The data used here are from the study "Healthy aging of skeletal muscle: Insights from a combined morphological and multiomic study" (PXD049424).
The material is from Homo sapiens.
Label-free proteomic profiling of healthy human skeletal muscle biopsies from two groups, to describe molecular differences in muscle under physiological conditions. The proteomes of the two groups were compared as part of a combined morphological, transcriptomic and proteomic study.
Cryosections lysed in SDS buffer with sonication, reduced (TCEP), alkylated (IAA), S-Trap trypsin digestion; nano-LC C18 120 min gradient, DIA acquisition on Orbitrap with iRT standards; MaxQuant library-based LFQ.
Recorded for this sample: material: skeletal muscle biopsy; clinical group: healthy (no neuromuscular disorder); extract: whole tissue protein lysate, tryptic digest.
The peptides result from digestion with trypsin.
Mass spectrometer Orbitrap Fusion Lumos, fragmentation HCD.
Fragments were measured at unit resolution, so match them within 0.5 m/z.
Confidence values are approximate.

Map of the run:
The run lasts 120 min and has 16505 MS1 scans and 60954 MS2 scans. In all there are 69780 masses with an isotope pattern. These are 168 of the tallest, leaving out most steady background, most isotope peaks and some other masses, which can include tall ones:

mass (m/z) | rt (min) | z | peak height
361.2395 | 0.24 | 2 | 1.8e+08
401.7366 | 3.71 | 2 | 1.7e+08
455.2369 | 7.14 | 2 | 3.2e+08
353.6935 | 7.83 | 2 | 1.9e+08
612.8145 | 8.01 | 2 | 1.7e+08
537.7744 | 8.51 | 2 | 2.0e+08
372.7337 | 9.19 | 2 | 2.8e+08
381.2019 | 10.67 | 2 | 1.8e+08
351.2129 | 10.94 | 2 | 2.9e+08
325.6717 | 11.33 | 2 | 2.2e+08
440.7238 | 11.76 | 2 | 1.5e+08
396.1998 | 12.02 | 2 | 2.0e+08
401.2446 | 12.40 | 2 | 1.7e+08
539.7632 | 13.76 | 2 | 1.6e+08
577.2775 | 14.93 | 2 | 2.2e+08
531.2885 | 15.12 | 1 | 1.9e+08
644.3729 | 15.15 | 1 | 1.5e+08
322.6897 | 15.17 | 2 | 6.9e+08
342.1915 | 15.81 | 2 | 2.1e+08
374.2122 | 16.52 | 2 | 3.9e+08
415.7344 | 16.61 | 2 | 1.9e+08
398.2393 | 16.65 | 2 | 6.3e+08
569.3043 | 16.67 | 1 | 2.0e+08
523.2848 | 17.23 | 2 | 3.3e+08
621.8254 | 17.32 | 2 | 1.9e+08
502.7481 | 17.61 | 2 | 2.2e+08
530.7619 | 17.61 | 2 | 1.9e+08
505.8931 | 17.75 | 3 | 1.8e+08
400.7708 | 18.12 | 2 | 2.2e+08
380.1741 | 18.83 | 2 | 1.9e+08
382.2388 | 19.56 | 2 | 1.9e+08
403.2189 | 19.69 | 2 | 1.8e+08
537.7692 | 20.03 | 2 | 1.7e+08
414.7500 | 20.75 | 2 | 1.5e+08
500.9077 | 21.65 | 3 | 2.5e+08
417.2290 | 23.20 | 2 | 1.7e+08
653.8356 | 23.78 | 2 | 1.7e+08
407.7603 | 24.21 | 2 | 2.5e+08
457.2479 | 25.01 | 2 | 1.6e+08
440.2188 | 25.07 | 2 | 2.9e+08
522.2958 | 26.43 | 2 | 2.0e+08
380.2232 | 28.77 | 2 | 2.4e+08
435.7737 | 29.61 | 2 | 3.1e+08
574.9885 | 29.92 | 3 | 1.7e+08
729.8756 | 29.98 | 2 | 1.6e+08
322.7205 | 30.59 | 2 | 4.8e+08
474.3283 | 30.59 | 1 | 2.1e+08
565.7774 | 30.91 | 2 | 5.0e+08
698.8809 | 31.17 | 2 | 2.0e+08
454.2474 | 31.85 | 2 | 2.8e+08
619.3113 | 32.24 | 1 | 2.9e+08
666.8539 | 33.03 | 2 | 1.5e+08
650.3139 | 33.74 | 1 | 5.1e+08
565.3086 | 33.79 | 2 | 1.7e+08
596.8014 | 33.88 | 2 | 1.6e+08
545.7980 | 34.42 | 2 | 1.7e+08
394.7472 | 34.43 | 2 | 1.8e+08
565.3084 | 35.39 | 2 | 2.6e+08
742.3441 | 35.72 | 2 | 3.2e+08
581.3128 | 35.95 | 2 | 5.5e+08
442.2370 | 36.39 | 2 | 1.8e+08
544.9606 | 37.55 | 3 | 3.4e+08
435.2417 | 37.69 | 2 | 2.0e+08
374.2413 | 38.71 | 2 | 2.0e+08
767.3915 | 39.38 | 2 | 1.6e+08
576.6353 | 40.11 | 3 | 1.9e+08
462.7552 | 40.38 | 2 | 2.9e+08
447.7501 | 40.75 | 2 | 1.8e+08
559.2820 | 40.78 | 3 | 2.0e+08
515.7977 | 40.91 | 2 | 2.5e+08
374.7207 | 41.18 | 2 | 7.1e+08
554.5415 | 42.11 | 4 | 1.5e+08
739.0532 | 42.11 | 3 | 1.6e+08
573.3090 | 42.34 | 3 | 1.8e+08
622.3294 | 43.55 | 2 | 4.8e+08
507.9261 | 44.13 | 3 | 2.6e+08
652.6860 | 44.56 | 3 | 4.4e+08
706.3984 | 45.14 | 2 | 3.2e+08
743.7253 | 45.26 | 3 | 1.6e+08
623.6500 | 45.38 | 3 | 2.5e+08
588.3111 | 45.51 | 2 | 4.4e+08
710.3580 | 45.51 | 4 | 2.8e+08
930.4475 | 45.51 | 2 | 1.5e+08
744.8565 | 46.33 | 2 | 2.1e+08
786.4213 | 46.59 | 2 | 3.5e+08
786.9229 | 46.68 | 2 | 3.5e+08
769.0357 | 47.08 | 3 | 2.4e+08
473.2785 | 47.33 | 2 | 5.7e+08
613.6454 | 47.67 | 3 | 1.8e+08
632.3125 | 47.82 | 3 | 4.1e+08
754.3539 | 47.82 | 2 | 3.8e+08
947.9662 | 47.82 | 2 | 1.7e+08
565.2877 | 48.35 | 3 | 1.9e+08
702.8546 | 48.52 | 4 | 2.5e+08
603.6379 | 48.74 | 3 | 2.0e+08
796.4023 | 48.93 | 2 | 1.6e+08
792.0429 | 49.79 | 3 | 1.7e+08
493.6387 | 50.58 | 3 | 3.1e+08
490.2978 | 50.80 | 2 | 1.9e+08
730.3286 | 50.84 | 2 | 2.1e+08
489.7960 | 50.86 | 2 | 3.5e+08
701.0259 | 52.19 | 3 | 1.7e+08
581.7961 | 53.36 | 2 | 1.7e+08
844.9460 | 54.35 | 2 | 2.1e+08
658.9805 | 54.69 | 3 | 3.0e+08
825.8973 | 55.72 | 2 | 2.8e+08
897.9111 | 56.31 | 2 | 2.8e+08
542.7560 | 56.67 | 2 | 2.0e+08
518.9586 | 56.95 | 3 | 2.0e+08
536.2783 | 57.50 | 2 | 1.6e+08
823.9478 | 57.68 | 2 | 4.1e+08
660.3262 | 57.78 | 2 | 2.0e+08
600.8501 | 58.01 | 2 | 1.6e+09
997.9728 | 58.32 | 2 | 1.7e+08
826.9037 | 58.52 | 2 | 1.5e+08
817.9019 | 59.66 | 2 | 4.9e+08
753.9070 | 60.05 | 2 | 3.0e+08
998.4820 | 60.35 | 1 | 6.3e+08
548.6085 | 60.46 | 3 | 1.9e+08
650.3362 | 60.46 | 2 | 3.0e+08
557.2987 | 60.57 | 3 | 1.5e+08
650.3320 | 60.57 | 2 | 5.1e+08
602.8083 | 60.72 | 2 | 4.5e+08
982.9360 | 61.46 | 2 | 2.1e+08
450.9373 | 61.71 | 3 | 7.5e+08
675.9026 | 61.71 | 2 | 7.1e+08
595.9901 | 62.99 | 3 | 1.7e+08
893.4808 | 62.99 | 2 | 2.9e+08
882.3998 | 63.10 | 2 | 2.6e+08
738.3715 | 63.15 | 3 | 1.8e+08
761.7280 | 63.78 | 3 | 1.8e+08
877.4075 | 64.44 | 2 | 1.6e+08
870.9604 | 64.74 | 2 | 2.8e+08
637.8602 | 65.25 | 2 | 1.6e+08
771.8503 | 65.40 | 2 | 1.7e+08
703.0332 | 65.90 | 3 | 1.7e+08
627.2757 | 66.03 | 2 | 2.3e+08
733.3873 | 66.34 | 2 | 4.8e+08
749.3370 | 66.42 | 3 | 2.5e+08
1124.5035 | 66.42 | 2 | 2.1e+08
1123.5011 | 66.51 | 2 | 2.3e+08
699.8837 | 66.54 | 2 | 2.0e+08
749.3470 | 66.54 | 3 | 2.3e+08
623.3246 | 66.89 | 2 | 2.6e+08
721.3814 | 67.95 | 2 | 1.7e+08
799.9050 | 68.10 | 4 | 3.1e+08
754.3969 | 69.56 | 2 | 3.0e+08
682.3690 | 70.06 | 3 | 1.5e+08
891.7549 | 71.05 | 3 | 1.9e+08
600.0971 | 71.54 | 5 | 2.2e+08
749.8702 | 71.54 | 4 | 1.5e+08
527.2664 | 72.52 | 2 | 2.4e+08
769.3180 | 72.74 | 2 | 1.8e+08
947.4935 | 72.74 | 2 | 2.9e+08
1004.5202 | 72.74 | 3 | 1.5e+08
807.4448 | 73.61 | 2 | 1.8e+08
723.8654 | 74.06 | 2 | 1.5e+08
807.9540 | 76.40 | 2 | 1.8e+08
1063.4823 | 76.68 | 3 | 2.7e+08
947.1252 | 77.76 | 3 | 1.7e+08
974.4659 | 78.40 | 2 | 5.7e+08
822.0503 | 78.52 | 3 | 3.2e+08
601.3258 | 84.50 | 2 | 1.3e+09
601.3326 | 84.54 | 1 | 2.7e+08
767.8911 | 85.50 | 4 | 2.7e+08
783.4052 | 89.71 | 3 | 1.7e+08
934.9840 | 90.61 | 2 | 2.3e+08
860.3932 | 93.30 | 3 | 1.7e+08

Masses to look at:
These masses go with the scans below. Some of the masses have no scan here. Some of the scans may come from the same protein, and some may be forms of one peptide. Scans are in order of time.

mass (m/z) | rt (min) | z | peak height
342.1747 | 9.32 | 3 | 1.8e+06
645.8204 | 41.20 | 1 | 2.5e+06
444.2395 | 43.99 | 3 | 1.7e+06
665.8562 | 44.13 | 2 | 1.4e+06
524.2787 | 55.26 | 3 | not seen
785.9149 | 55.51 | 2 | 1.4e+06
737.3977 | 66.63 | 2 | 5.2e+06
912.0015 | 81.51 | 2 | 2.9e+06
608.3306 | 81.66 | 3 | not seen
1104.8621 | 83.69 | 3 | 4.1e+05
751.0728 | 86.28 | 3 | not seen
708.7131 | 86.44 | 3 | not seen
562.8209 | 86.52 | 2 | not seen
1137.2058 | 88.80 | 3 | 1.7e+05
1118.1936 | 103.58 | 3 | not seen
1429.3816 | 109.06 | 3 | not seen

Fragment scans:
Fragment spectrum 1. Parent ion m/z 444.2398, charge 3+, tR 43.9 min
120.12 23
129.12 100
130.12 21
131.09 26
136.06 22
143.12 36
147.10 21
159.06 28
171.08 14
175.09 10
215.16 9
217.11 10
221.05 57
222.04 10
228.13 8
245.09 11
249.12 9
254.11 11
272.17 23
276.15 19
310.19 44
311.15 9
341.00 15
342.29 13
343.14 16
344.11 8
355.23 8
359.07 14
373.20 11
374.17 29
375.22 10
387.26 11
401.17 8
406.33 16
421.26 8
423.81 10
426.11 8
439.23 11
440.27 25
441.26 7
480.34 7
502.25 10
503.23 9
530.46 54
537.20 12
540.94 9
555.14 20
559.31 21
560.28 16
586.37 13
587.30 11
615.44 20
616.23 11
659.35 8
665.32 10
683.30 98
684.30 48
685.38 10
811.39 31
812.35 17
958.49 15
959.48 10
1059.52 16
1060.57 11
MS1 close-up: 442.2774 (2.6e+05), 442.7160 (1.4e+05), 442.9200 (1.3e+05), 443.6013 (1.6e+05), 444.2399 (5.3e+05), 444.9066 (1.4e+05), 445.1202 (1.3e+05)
Possible identities: {"TGITFKPFEYK": "very strong"}
Protein: Myosin-binding protein C, fast-type (MYBPC2, Q14324)
Matched peaks:
147.10 → y1
310.19 → y2
439.23 → y3
586.37 → y4
683.30 → y5
342.29 → y5^2
811.39 → y6
406.33 → y6^2
958.49 → y7
1059.52 → y8
530.46 → y8^2
615.44 → y10^2
159.06 → b2
272.17 → b3
129.12 → y1-H2O
421.26 → y3-H2O
665.32 → y5-H2O
254.11 → b3-H2O
355.23 → b4-H2O
131.09 → a2
373.20 → b4 or b7^2
502.25 → b5-H2O or b9-H2O^2
120.12 → imm F
136.06 → imm Y
684.30 → y5 13C
812.35 → y6 13C
959.48 → y7 13C
1060.57 → y8 13C

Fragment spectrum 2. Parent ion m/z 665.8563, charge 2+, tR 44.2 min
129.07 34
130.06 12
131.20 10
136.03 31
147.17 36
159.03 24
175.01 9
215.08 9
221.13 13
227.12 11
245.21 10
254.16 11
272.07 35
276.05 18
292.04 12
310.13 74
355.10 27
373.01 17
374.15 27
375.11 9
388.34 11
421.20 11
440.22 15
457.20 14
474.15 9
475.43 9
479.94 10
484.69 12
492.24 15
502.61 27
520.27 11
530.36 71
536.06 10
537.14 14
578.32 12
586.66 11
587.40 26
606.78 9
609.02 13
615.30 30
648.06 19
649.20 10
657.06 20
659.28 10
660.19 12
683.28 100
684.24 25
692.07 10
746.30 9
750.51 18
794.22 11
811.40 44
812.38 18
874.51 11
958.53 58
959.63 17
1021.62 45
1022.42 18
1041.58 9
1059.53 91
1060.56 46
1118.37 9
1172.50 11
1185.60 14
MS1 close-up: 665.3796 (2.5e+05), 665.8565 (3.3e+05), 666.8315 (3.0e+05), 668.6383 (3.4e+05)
The same neutral mass as scan 1, in a different charge state and at about the same time. The peaks in common include scan 1's y1, y2, y5, y6, y7, y8, y8^2 and y10^2.
Possible identities: {"TGITFKPFEYK": "very strong"}
Protein: Myosin-binding protein C, fast-type (MYBPC2, Q14324)
Matched peaks:
147.17 → y1
310.13 → y2
683.28 → y5
811.40 → y6
958.53 → y7
479.94 → y7^2
1059.53 → y8
530.36 → y8^2
1172.50 → y9
615.30 → y10^2
159.03 → b2
272.07 → b3
520.27 → b5
1021.62 → b9
129.07 → y1-H2O
292.04 → y2-H2O
421.20 → y3-H2O
254.16 → b3-H2O
355.10 → b4-H2O
874.51 → b8-H2O
492.24 → a5
657.06 → precursor-H2O^2
136.03 → imm Y
684.24 → y5 13C
812.38 → y6 13C
959.63 → y7 13C
1060.56 → y8 13C

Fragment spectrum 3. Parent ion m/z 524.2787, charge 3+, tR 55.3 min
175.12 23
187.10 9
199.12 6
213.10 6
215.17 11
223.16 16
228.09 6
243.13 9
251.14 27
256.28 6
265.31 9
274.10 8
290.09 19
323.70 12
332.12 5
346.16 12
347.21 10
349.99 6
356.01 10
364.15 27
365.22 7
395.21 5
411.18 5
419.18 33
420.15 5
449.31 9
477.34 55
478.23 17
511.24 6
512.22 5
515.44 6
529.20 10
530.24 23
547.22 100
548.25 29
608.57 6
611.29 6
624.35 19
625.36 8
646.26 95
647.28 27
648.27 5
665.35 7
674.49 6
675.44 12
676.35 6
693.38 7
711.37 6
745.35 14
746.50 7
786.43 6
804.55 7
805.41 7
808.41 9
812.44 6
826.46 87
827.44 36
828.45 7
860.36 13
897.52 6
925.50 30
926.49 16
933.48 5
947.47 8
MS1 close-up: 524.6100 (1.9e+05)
Possible identities: {"HILIFSDVVQEDR": "very strong"}
Protein: Myosin-binding protein C, fast-type (MYBPC2, Q14324)
Matched peaks:
175.12 → y1
290.09 → y2
419.18 → y3
547.22 → y4
274.10 → y4^2
646.26 → y5
323.70 → y5^2
745.35 → y6
860.36 → y7
947.47 → y8
251.14 → b2
477.34 → b4
624.35 → b5
711.37 → b6
356.01 → b6^2
826.46 → b7
925.50 → b8
529.20 → y4-H2O
530.24 → y4-NH3
346.16 → b3-H2O
693.38 → b6-H2O
808.41 → b7-H2O
223.16 → a2
449.31 → a4
364.15 → b3 or y6-H2O^2
420.15 → y3 13C
478.23 → b4 13C
548.25 → y4 13C
625.36 → b5 13C
647.28 → y5 13C
746.50 → y6 13C
827.44 → b7 13C
926.49 → b8 13C

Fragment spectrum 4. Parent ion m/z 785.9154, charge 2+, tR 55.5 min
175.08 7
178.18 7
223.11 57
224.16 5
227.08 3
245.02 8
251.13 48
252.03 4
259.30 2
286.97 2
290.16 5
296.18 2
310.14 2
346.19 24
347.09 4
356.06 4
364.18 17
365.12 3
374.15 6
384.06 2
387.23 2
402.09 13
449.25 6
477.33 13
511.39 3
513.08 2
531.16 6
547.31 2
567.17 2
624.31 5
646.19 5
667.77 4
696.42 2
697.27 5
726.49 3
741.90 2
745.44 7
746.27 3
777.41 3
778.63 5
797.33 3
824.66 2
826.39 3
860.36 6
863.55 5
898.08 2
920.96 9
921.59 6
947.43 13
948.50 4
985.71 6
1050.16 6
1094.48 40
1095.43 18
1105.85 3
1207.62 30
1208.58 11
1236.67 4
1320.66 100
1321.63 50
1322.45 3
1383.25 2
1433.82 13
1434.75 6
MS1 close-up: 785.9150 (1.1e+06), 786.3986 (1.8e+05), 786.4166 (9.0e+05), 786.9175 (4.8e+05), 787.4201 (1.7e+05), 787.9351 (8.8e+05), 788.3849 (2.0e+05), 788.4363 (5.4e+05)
Same neutral mass as scan 3, at another charge and at about the same time. The peaks in common include that scan's b7, y1, y2, y4, y5, y6, y7 and y8.
Possible identities: {"HILIFSDVVQEDR": "very strong"}
Protein: Myosin-binding protein C, fast-type (MYBPC2, Q14324)
Matched peaks:
175.08 → y1
290.16 → y2
547.31 → y4
646.19 → y5
745.44 → y6
860.36 → y7
947.43 → y8
1094.48 → y9
1207.62 → y10
1320.66 → y11
1433.82 → y12
251.13 → b2
364.18 → b3
477.33 → b4
624.31 → b5
826.39 → b7
402.09 → y3-NH3
346.19 → b3-H2O
223.11 → a2
449.25 → a4
365.12 → b3 13C
746.27 → y6 13C
948.50 → y8 13C
1095.43 → y9 13C
1208.58 → y10 13C
1321.63 → y11 13C
1434.75 → y12 13C

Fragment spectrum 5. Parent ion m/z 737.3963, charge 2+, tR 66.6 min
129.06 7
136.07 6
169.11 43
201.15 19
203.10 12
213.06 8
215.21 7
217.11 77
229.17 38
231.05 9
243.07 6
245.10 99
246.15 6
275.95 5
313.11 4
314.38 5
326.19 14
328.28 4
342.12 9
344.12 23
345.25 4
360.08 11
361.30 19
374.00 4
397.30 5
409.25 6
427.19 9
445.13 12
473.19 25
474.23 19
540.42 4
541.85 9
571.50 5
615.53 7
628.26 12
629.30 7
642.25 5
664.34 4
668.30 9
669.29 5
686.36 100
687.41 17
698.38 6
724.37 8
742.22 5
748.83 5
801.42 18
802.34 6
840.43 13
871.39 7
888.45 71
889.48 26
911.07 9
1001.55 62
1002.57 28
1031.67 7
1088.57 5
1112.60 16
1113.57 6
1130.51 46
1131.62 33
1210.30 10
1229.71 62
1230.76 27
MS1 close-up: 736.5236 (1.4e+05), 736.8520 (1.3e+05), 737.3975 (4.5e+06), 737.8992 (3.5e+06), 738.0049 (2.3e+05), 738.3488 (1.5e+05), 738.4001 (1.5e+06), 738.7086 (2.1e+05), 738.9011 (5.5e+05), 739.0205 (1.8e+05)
Possible identities: {"LMVEISDPDLTLK": "very strong"}
Protein: Myosin-binding protein C, fast-type (MYBPC2, Q14324)
Matched peaks:
361.30 → y3
686.36 → y6
801.42 → y7
888.45 → y8
1001.55 → y9
1130.51 → y10
1229.71 → y11
615.53 → y11^2
245.10 → b2
344.12 → b3
473.19 → b4
129.06 → y1-H2O
243.07 → y2-NH3
668.30 → y6-H2O
871.39 → y8-NH3
1112.60 → y10-H2O
326.19 → b3-H2O
217.11 → a2
445.13 → a4 or y8^2
687.41 → y6 13C
802.34 → y7 13C
889.48 → y8 13C
1002.57 → y9 13C
1131.62 → y10 13C
1230.76 → y11 13C

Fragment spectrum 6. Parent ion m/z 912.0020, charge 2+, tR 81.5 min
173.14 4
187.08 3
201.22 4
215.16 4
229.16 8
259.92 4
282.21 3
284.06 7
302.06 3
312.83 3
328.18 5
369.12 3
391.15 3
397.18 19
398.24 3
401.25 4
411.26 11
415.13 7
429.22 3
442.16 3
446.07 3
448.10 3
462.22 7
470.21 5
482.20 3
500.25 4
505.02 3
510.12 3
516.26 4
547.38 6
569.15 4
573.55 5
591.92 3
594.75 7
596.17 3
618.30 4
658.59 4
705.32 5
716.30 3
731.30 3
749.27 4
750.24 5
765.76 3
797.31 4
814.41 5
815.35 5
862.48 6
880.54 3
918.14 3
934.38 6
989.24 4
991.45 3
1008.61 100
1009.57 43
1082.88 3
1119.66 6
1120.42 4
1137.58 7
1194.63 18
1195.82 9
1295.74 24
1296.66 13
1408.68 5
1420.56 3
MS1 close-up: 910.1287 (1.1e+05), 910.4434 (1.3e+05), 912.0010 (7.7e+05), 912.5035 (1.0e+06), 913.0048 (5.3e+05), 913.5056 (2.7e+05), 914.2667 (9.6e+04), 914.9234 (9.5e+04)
Possible identities: {"LDVSITGEPPPVATWLK": "very strong"}
Protein: Myosin-binding protein C, fast-type (MYBPC2, Q14324)
Matched peaks:
446.07 → y3
547.38 → y4
618.30 → y5
814.41 → y7
1008.61 → y9
1137.58 → y10
1194.63 → y11
1295.74 → y12
1408.68 → y13
229.16 → b2
328.18 → b3
415.13 → b4
815.35 → b8
429.22 → y3-NH3
1119.66 → y10-H2O
397.18 → b4-H2O
201.22 → a2
500.25 → a5
398.24 → b4-H2O 13C
1195.82 → y11 13C
1296.66 → y12 13C

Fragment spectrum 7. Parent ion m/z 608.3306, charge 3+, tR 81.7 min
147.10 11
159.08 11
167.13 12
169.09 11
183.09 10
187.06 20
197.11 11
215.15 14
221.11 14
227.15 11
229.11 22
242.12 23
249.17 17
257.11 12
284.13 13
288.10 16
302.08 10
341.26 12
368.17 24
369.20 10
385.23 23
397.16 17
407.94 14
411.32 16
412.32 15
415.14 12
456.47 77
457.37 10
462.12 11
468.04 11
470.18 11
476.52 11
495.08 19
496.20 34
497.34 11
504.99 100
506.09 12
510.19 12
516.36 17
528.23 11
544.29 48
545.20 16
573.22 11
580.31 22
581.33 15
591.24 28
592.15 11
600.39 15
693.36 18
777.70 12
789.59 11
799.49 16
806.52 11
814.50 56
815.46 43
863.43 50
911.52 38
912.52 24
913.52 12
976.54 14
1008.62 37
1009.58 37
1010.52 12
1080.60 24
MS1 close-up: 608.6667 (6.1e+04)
The same neutral mass as scan 6, at another charge and at about the same time. The peaks in common include that scan's b2, y7 and y9.
Possible identities: {"LDVSITGEPPPVATWLK": "moderate"}
Protein: Myosin-binding protein C, fast-type (MYBPC2, Q14324), if the peptide is right
Matched peaks:
147.10 → y1
814.50 → y7
911.52 → y8
456.47 → y8^2
1008.62 → y9
504.99 → y9^2
229.11 → b2
1009.58 → b10
600.39 → y5-H2O
159.08 → imm W
1010.52 → b10 13C

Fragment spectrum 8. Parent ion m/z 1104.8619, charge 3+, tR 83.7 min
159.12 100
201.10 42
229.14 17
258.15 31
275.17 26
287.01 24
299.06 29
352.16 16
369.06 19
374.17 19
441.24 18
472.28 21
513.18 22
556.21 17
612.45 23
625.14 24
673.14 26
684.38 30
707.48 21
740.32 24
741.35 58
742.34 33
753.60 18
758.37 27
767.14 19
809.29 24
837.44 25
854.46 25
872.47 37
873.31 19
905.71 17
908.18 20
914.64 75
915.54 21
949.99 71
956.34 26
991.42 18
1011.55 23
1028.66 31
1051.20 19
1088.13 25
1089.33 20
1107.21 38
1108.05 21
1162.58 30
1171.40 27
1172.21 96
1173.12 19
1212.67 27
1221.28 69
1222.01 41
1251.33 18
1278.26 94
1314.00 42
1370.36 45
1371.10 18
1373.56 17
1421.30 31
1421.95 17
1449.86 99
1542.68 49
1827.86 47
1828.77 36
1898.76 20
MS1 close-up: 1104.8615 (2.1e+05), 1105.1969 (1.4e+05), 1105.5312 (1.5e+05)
Possible identities: {"EVWGTNALVEWQAPKDDGNSEIMGYFVQK selected as M+1": "weak", "EVWGTNALVEWQ[Deamidated]APKDDGNSEIMGYFVQK": "very weak", "EVWGTNALVEWQAPKDDGN[Deamidated]SEIMGYFVQK": "very weak"}
Protein: Myosin-binding protein C, fast-type (MYBPC2, Q14324)
Matched peaks (top candidate):
275.17 → y2
374.17 → y3
684.38 → y5
741.35 → y6
872.47 → y7
1827.86 → y16
914.64 → y16^2
1898.76 → y17
949.99 → y17^2
1107.21 → y19^2
1171.40 → y20^2
1221.28 → y21^2
1370.36 → y24^2
1542.68 → y27^2
1028.66 → y27^3
229.14 → b2
472.28 → b4
758.37 → b7
707.48 → b12^2
258.15 → y2-NH3
1162.58 → y20-H2O^2
556.21 → b5-NH3
740.32 → b7-H2O
201.10 → a2
854.46 → y7-H2O or b8-NH3
159.12 → imm W
742.34 → y6 13C
873.31 → y7 13C
1828.77 → y16 13C

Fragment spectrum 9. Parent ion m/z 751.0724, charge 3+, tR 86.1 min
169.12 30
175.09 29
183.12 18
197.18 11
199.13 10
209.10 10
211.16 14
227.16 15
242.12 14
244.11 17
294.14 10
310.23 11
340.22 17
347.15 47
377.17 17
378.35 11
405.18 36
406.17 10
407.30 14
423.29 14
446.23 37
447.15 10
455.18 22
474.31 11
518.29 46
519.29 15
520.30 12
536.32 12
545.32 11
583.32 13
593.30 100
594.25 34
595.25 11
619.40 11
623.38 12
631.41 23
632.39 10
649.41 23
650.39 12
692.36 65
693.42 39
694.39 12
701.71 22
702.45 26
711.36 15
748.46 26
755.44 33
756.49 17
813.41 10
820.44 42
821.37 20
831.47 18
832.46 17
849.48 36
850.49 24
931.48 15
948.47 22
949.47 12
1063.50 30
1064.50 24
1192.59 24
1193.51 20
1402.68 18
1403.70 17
Possible identities: {"EPPVLIVTPLEDQQVFVGDR": "very strong"}
Protein: Myosin-binding protein C, fast-type (MYBPC2, Q14324)
Matched peaks:
175.09 → y1
347.15 → y3
446.23 → y4
593.30 → y5
692.36 → y6
820.44 → y7
948.47 → y8
1063.50 → y9
1192.59 → y10
1402.68 → y12
701.71 → y12^2
227.16 → b2
423.29 → b4
536.32 → b5
649.41 → b6
748.46 → b7
849.48 → b8
931.48 → y8-NH3
209.10 → b2-H2O
405.18 → b4-H2O
518.29 → b5-H2O
631.41 → b6-H2O
831.47 → b8-H2O
199.13 → a2
406.17 → b4-H2O 13C
447.15 → y4 13C
519.29 → b5-H2O 13C
594.25 → y5 13C
632.39 → b6-H2O 13C
650.39 → b6 13C
821.37 → y7 13C
850.49 → b8 13C
949.47 → y8 13C
1064.50 → y9 13C
1193.51 → y10 13C
1403.70 → y12 13C

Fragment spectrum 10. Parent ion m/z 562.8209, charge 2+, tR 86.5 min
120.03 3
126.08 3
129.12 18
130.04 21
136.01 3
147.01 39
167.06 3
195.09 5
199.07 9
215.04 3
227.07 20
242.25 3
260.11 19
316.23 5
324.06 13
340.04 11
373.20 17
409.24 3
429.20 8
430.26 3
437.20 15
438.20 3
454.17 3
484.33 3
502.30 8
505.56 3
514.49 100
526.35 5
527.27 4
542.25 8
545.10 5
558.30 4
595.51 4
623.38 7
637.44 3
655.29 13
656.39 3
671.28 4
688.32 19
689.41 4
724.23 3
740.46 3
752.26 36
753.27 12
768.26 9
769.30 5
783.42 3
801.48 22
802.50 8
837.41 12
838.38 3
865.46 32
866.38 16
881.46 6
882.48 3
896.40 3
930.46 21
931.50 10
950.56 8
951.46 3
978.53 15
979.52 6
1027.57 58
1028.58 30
Possible identities: {"PPEIWELLK": "very strong"}
Protein: Myosin-binding protein C, fast-type (MYBPC2, Q14324)
Matched peaks:
147.01 → y1
260.11 → y2
373.20 → y3
502.30 → y4
688.32 → y5
801.48 → y6
930.46 → y7
1027.57 → y8
514.49 → y8^2
195.09 → b2
324.06 → b3
437.20 → b4
623.38 → b5
752.26 → b6
865.46 → b7
978.53 → b8
129.12 → y1-H2O
130.04 → y1-NH3
484.33 → y4-H2O
671.28 → y5-NH3
783.42 → y6-H2O
167.06 → a2
837.41 → a7
438.20 → b4 13C
689.41 → y5 13C
753.27 → b6 13C
802.50 → y6 13C
866.38 → b7 13C
931.50 → y7 13C
979.52 → b8 13C
1028.58 → y8 13C

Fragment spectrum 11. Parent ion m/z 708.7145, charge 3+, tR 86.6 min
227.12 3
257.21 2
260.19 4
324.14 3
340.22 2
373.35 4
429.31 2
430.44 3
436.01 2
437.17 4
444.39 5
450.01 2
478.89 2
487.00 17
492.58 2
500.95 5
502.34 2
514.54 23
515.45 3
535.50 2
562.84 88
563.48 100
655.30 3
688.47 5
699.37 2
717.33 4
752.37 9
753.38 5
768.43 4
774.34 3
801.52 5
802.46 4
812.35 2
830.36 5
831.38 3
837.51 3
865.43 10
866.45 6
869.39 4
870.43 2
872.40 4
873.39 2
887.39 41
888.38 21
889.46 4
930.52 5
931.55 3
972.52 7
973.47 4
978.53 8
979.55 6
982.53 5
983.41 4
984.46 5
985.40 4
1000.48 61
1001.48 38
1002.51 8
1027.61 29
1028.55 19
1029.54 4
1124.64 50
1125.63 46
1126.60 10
Against scan 10, the neutral mass is about 999.49 Da heavier. Shared peaks include scan 10's y2, y3, y4, y5, y6, y7, y8 and y8^2.
Possible identities: {"KKDDDDLGIPPEIWELLK": "very strong"}
Protein: Myosin-binding protein C, fast-type (MYBPC2, Q14324)
Matched peaks:
260.19 → y2
373.35 → y3
502.34 → y4
688.47 → y5
801.52 → y6
930.52 → y7
1027.61 → y8
514.54 → y8^2
1124.64 → y9
562.84 → y9^2
257.21 → b2
717.33 → b6
830.36 → b7
887.39 → b8
1000.48 → b9
699.37 → b6-H2O
869.39 → b8-H2O
831.38 → b7 13C
888.38 → b8 13C
931.55 → y7 13C
1001.48 → b9 13C
1028.55 → y8 13C

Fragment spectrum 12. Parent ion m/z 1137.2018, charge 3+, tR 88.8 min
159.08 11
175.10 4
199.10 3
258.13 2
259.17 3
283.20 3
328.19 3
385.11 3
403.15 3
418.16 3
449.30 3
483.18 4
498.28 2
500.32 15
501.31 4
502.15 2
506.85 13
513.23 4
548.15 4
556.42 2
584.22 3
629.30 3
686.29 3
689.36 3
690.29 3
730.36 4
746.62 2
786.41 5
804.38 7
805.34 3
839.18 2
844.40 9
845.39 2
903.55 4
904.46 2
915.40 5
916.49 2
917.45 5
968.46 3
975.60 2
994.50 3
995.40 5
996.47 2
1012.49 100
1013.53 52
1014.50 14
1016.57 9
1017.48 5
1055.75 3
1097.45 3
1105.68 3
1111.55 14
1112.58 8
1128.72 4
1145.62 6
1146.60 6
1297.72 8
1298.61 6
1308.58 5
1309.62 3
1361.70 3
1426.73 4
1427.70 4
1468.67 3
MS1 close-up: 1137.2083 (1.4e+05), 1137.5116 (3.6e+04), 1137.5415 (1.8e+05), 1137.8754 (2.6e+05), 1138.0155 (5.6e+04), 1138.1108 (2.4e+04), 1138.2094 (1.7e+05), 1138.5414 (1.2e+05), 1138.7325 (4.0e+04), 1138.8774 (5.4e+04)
Possible identities: {"IGAGGIDGYLVEYC[Carbamidomethyl]LEGSEEWVPANTEPVER": "very strong"}
Protein: Myosin-binding protein C, fast-type (MYBPC2, Q14324)
Matched peaks:
175.10 → y1
403.15 → y3
500.32 → y4
629.30 → y5
730.36 → y6
844.40 → y7
915.40 → y8
1012.49 → y9
506.85 → y9^2
1111.55 → y10
1297.72 → y11
1426.73 → y12
584.22 → b7
804.38 → b9
917.45 → b10
1016.57 → b11
1145.62 → b12
1308.58 → b13
1468.67 → b14
385.11 → y3-H2O
994.50 → y9-H2O
786.41 → b9-H2O
328.19 → a5
159.08 → imm W
501.31 → y4 13C
805.34 → b9 13C
845.39 → y7 13C
916.49 → y8 13C
1013.53 → y9 13C
1017.48 → b11 13C
1112.58 → y10 13C
1298.61 → y11 13C
1309.62 → b13 13C
1427.70 → y12 13C

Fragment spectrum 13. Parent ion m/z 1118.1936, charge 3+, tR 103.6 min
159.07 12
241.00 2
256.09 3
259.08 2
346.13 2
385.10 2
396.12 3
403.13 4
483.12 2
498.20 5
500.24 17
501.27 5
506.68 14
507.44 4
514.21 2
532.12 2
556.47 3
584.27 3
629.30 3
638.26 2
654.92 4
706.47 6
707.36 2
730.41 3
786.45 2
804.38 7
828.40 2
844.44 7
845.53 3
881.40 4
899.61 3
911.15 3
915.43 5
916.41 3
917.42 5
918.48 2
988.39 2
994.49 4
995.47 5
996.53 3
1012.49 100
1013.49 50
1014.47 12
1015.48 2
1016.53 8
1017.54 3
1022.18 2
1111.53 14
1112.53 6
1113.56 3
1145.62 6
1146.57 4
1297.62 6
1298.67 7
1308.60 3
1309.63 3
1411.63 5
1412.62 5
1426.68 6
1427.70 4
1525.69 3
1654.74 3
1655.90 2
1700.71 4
Compared with scan 12, the neutral mass is about 57.02 Da lighter. The peaks in common include that scan's y6, y7, y8, y9, y9^2, y10, y11 and y12. Moved by the same mass: scan 12's b14 to 1411.63.
Possible identities: {"IGAGGIDGYLVEYCLEGSEEWVPANTEPVER": "very strong"}
Protein: Myosin-binding protein C, fast-type (MYBPC2, Q14324)
Matched peaks:
403.13 → y3
500.24 → y4
629.30 → y5
730.41 → y6
844.44 → y7
915.43 → y8
1012.49 → y9
506.68 → y9^2
1111.53 → y10
1297.62 → y11
1426.68 → y12
584.27 → b7
804.38 → b9
917.42 → b10
1016.53 → b11
1145.62 → b12
1308.60 → b13
1411.63 → b14
385.10 → y3-H2O
994.49 → y9-H2O
995.47 → y9-NH3
786.45 → b9-H2O
159.07 → imm W
501.27 → y4 13C
845.53 → y7 13C
916.41 → y8 13C
918.48 → b10 13C
996.53 → y9-NH3 13C
1013.49 → y9 13C
1017.54 → b11 13C
1112.53 → y10 13C
1146.57 → b12 13C
1309.63 → b13 13C
1427.70 → y12 13C

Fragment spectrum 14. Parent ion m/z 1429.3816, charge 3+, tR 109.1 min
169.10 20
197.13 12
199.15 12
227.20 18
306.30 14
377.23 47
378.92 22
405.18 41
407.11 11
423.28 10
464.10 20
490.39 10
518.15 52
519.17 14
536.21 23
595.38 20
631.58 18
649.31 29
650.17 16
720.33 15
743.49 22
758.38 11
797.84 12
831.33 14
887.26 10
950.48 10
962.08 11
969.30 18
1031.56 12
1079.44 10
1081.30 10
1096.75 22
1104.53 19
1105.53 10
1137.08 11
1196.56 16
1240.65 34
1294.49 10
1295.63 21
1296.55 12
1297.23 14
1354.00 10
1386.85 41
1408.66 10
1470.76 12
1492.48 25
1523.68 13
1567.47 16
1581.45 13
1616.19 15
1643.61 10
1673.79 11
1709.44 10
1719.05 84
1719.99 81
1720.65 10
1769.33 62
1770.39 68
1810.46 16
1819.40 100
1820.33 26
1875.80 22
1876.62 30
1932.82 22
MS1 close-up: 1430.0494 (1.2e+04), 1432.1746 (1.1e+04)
Possible identities: {"EPPVLIVTPLEDQQVFVGDRVEMAVEVSEEGAQVMWMK selected as M+1": "moderate", "EPPVLIVTPLEDQ[Deamidated]QVFVGDRVEMAVEVSEEGAQVMWMK": "very weak", "EPPVLIVTPLEDQQ[Deamidated]VFVGDRVEMAVEVSEEGAQVMWMK": "very weak"}
Protein: Myosin-binding protein C, fast-type (MYBPC2, Q14324)
Matched peaks (top candidate):
464.10 → y3
595.38 → y4
950.48 → y8
1079.44 → y9
1295.63 → y11
1523.68 → y13
1240.65 → y22^2
1719.05 → y30^2
1769.33 → y31^2
1875.80 → y33^2
1354.00 → y36^3
227.20 → b2
423.28 → b4
536.21 → b5
649.31 → b6
405.18 → b4-H2O
518.15 → b5-H2O
831.33 → b8-H2O
199.15 → a2
720.33 → a7
1031.56 → a10
519.17 → b5-H2O 13C
650.17 → b6 13C

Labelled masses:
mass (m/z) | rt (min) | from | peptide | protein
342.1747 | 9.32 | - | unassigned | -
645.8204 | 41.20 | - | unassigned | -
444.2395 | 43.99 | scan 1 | TGITFKPFEYK | MYBPC2
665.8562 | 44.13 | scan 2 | TGITFKPFEYK | MYBPC2
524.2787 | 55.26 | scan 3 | HILIFSDVVQEDR | MYBPC2
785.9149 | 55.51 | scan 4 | HILIFSDVVQEDR | MYBPC2
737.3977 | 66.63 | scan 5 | LMVEISDPDLTLK | MYBPC2
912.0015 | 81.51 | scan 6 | LDVSITGEPPPVATWLK | MYBPC2
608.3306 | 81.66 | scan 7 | LDVSITGEPPPVATWLK (uncertain) | MYBPC2, if the peptide is right
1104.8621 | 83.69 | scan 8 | EVWGTNALVEWQAPKDDGNSEIMGYFVQK selected as M+1 (modification uncertain) | MYBPC2
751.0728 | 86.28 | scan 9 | EPPVLIVTPLEDQQVFVGDR | MYBPC2
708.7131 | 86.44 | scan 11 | KKDDDDLGIPPEIWELLK | MYBPC2
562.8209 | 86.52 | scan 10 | PPEIWELLK | MYBPC2
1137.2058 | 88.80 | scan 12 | IGAGGIDGYLVEYC[Carbamidomethyl]LEGSEEWVPANTEPVER | MYBPC2
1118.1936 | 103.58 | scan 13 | IGAGGIDGYLVEYCLEGSEEWVPANTEPVER | MYBPC2
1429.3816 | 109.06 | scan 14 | EPPVLIVTPLEDQQVFVGDRVEMAVEVSEEGAQVMWMK selected as M+1 (modification uncertain) | MYBPC2

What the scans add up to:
- Scans 1, 2, 3, 4, 5, 6, 8, 9, 10, 11, 12, 13 and 14: 10 peptides of Myosin-binding protein C, fast-type (MYBPC2, Q14324). These scans cover residues 202-219, 276-288, 343-380, 404-416, 564-580, 763-793, 943-971 and 1030-1040 of its 1141 residues. Scan 7 may belong here too.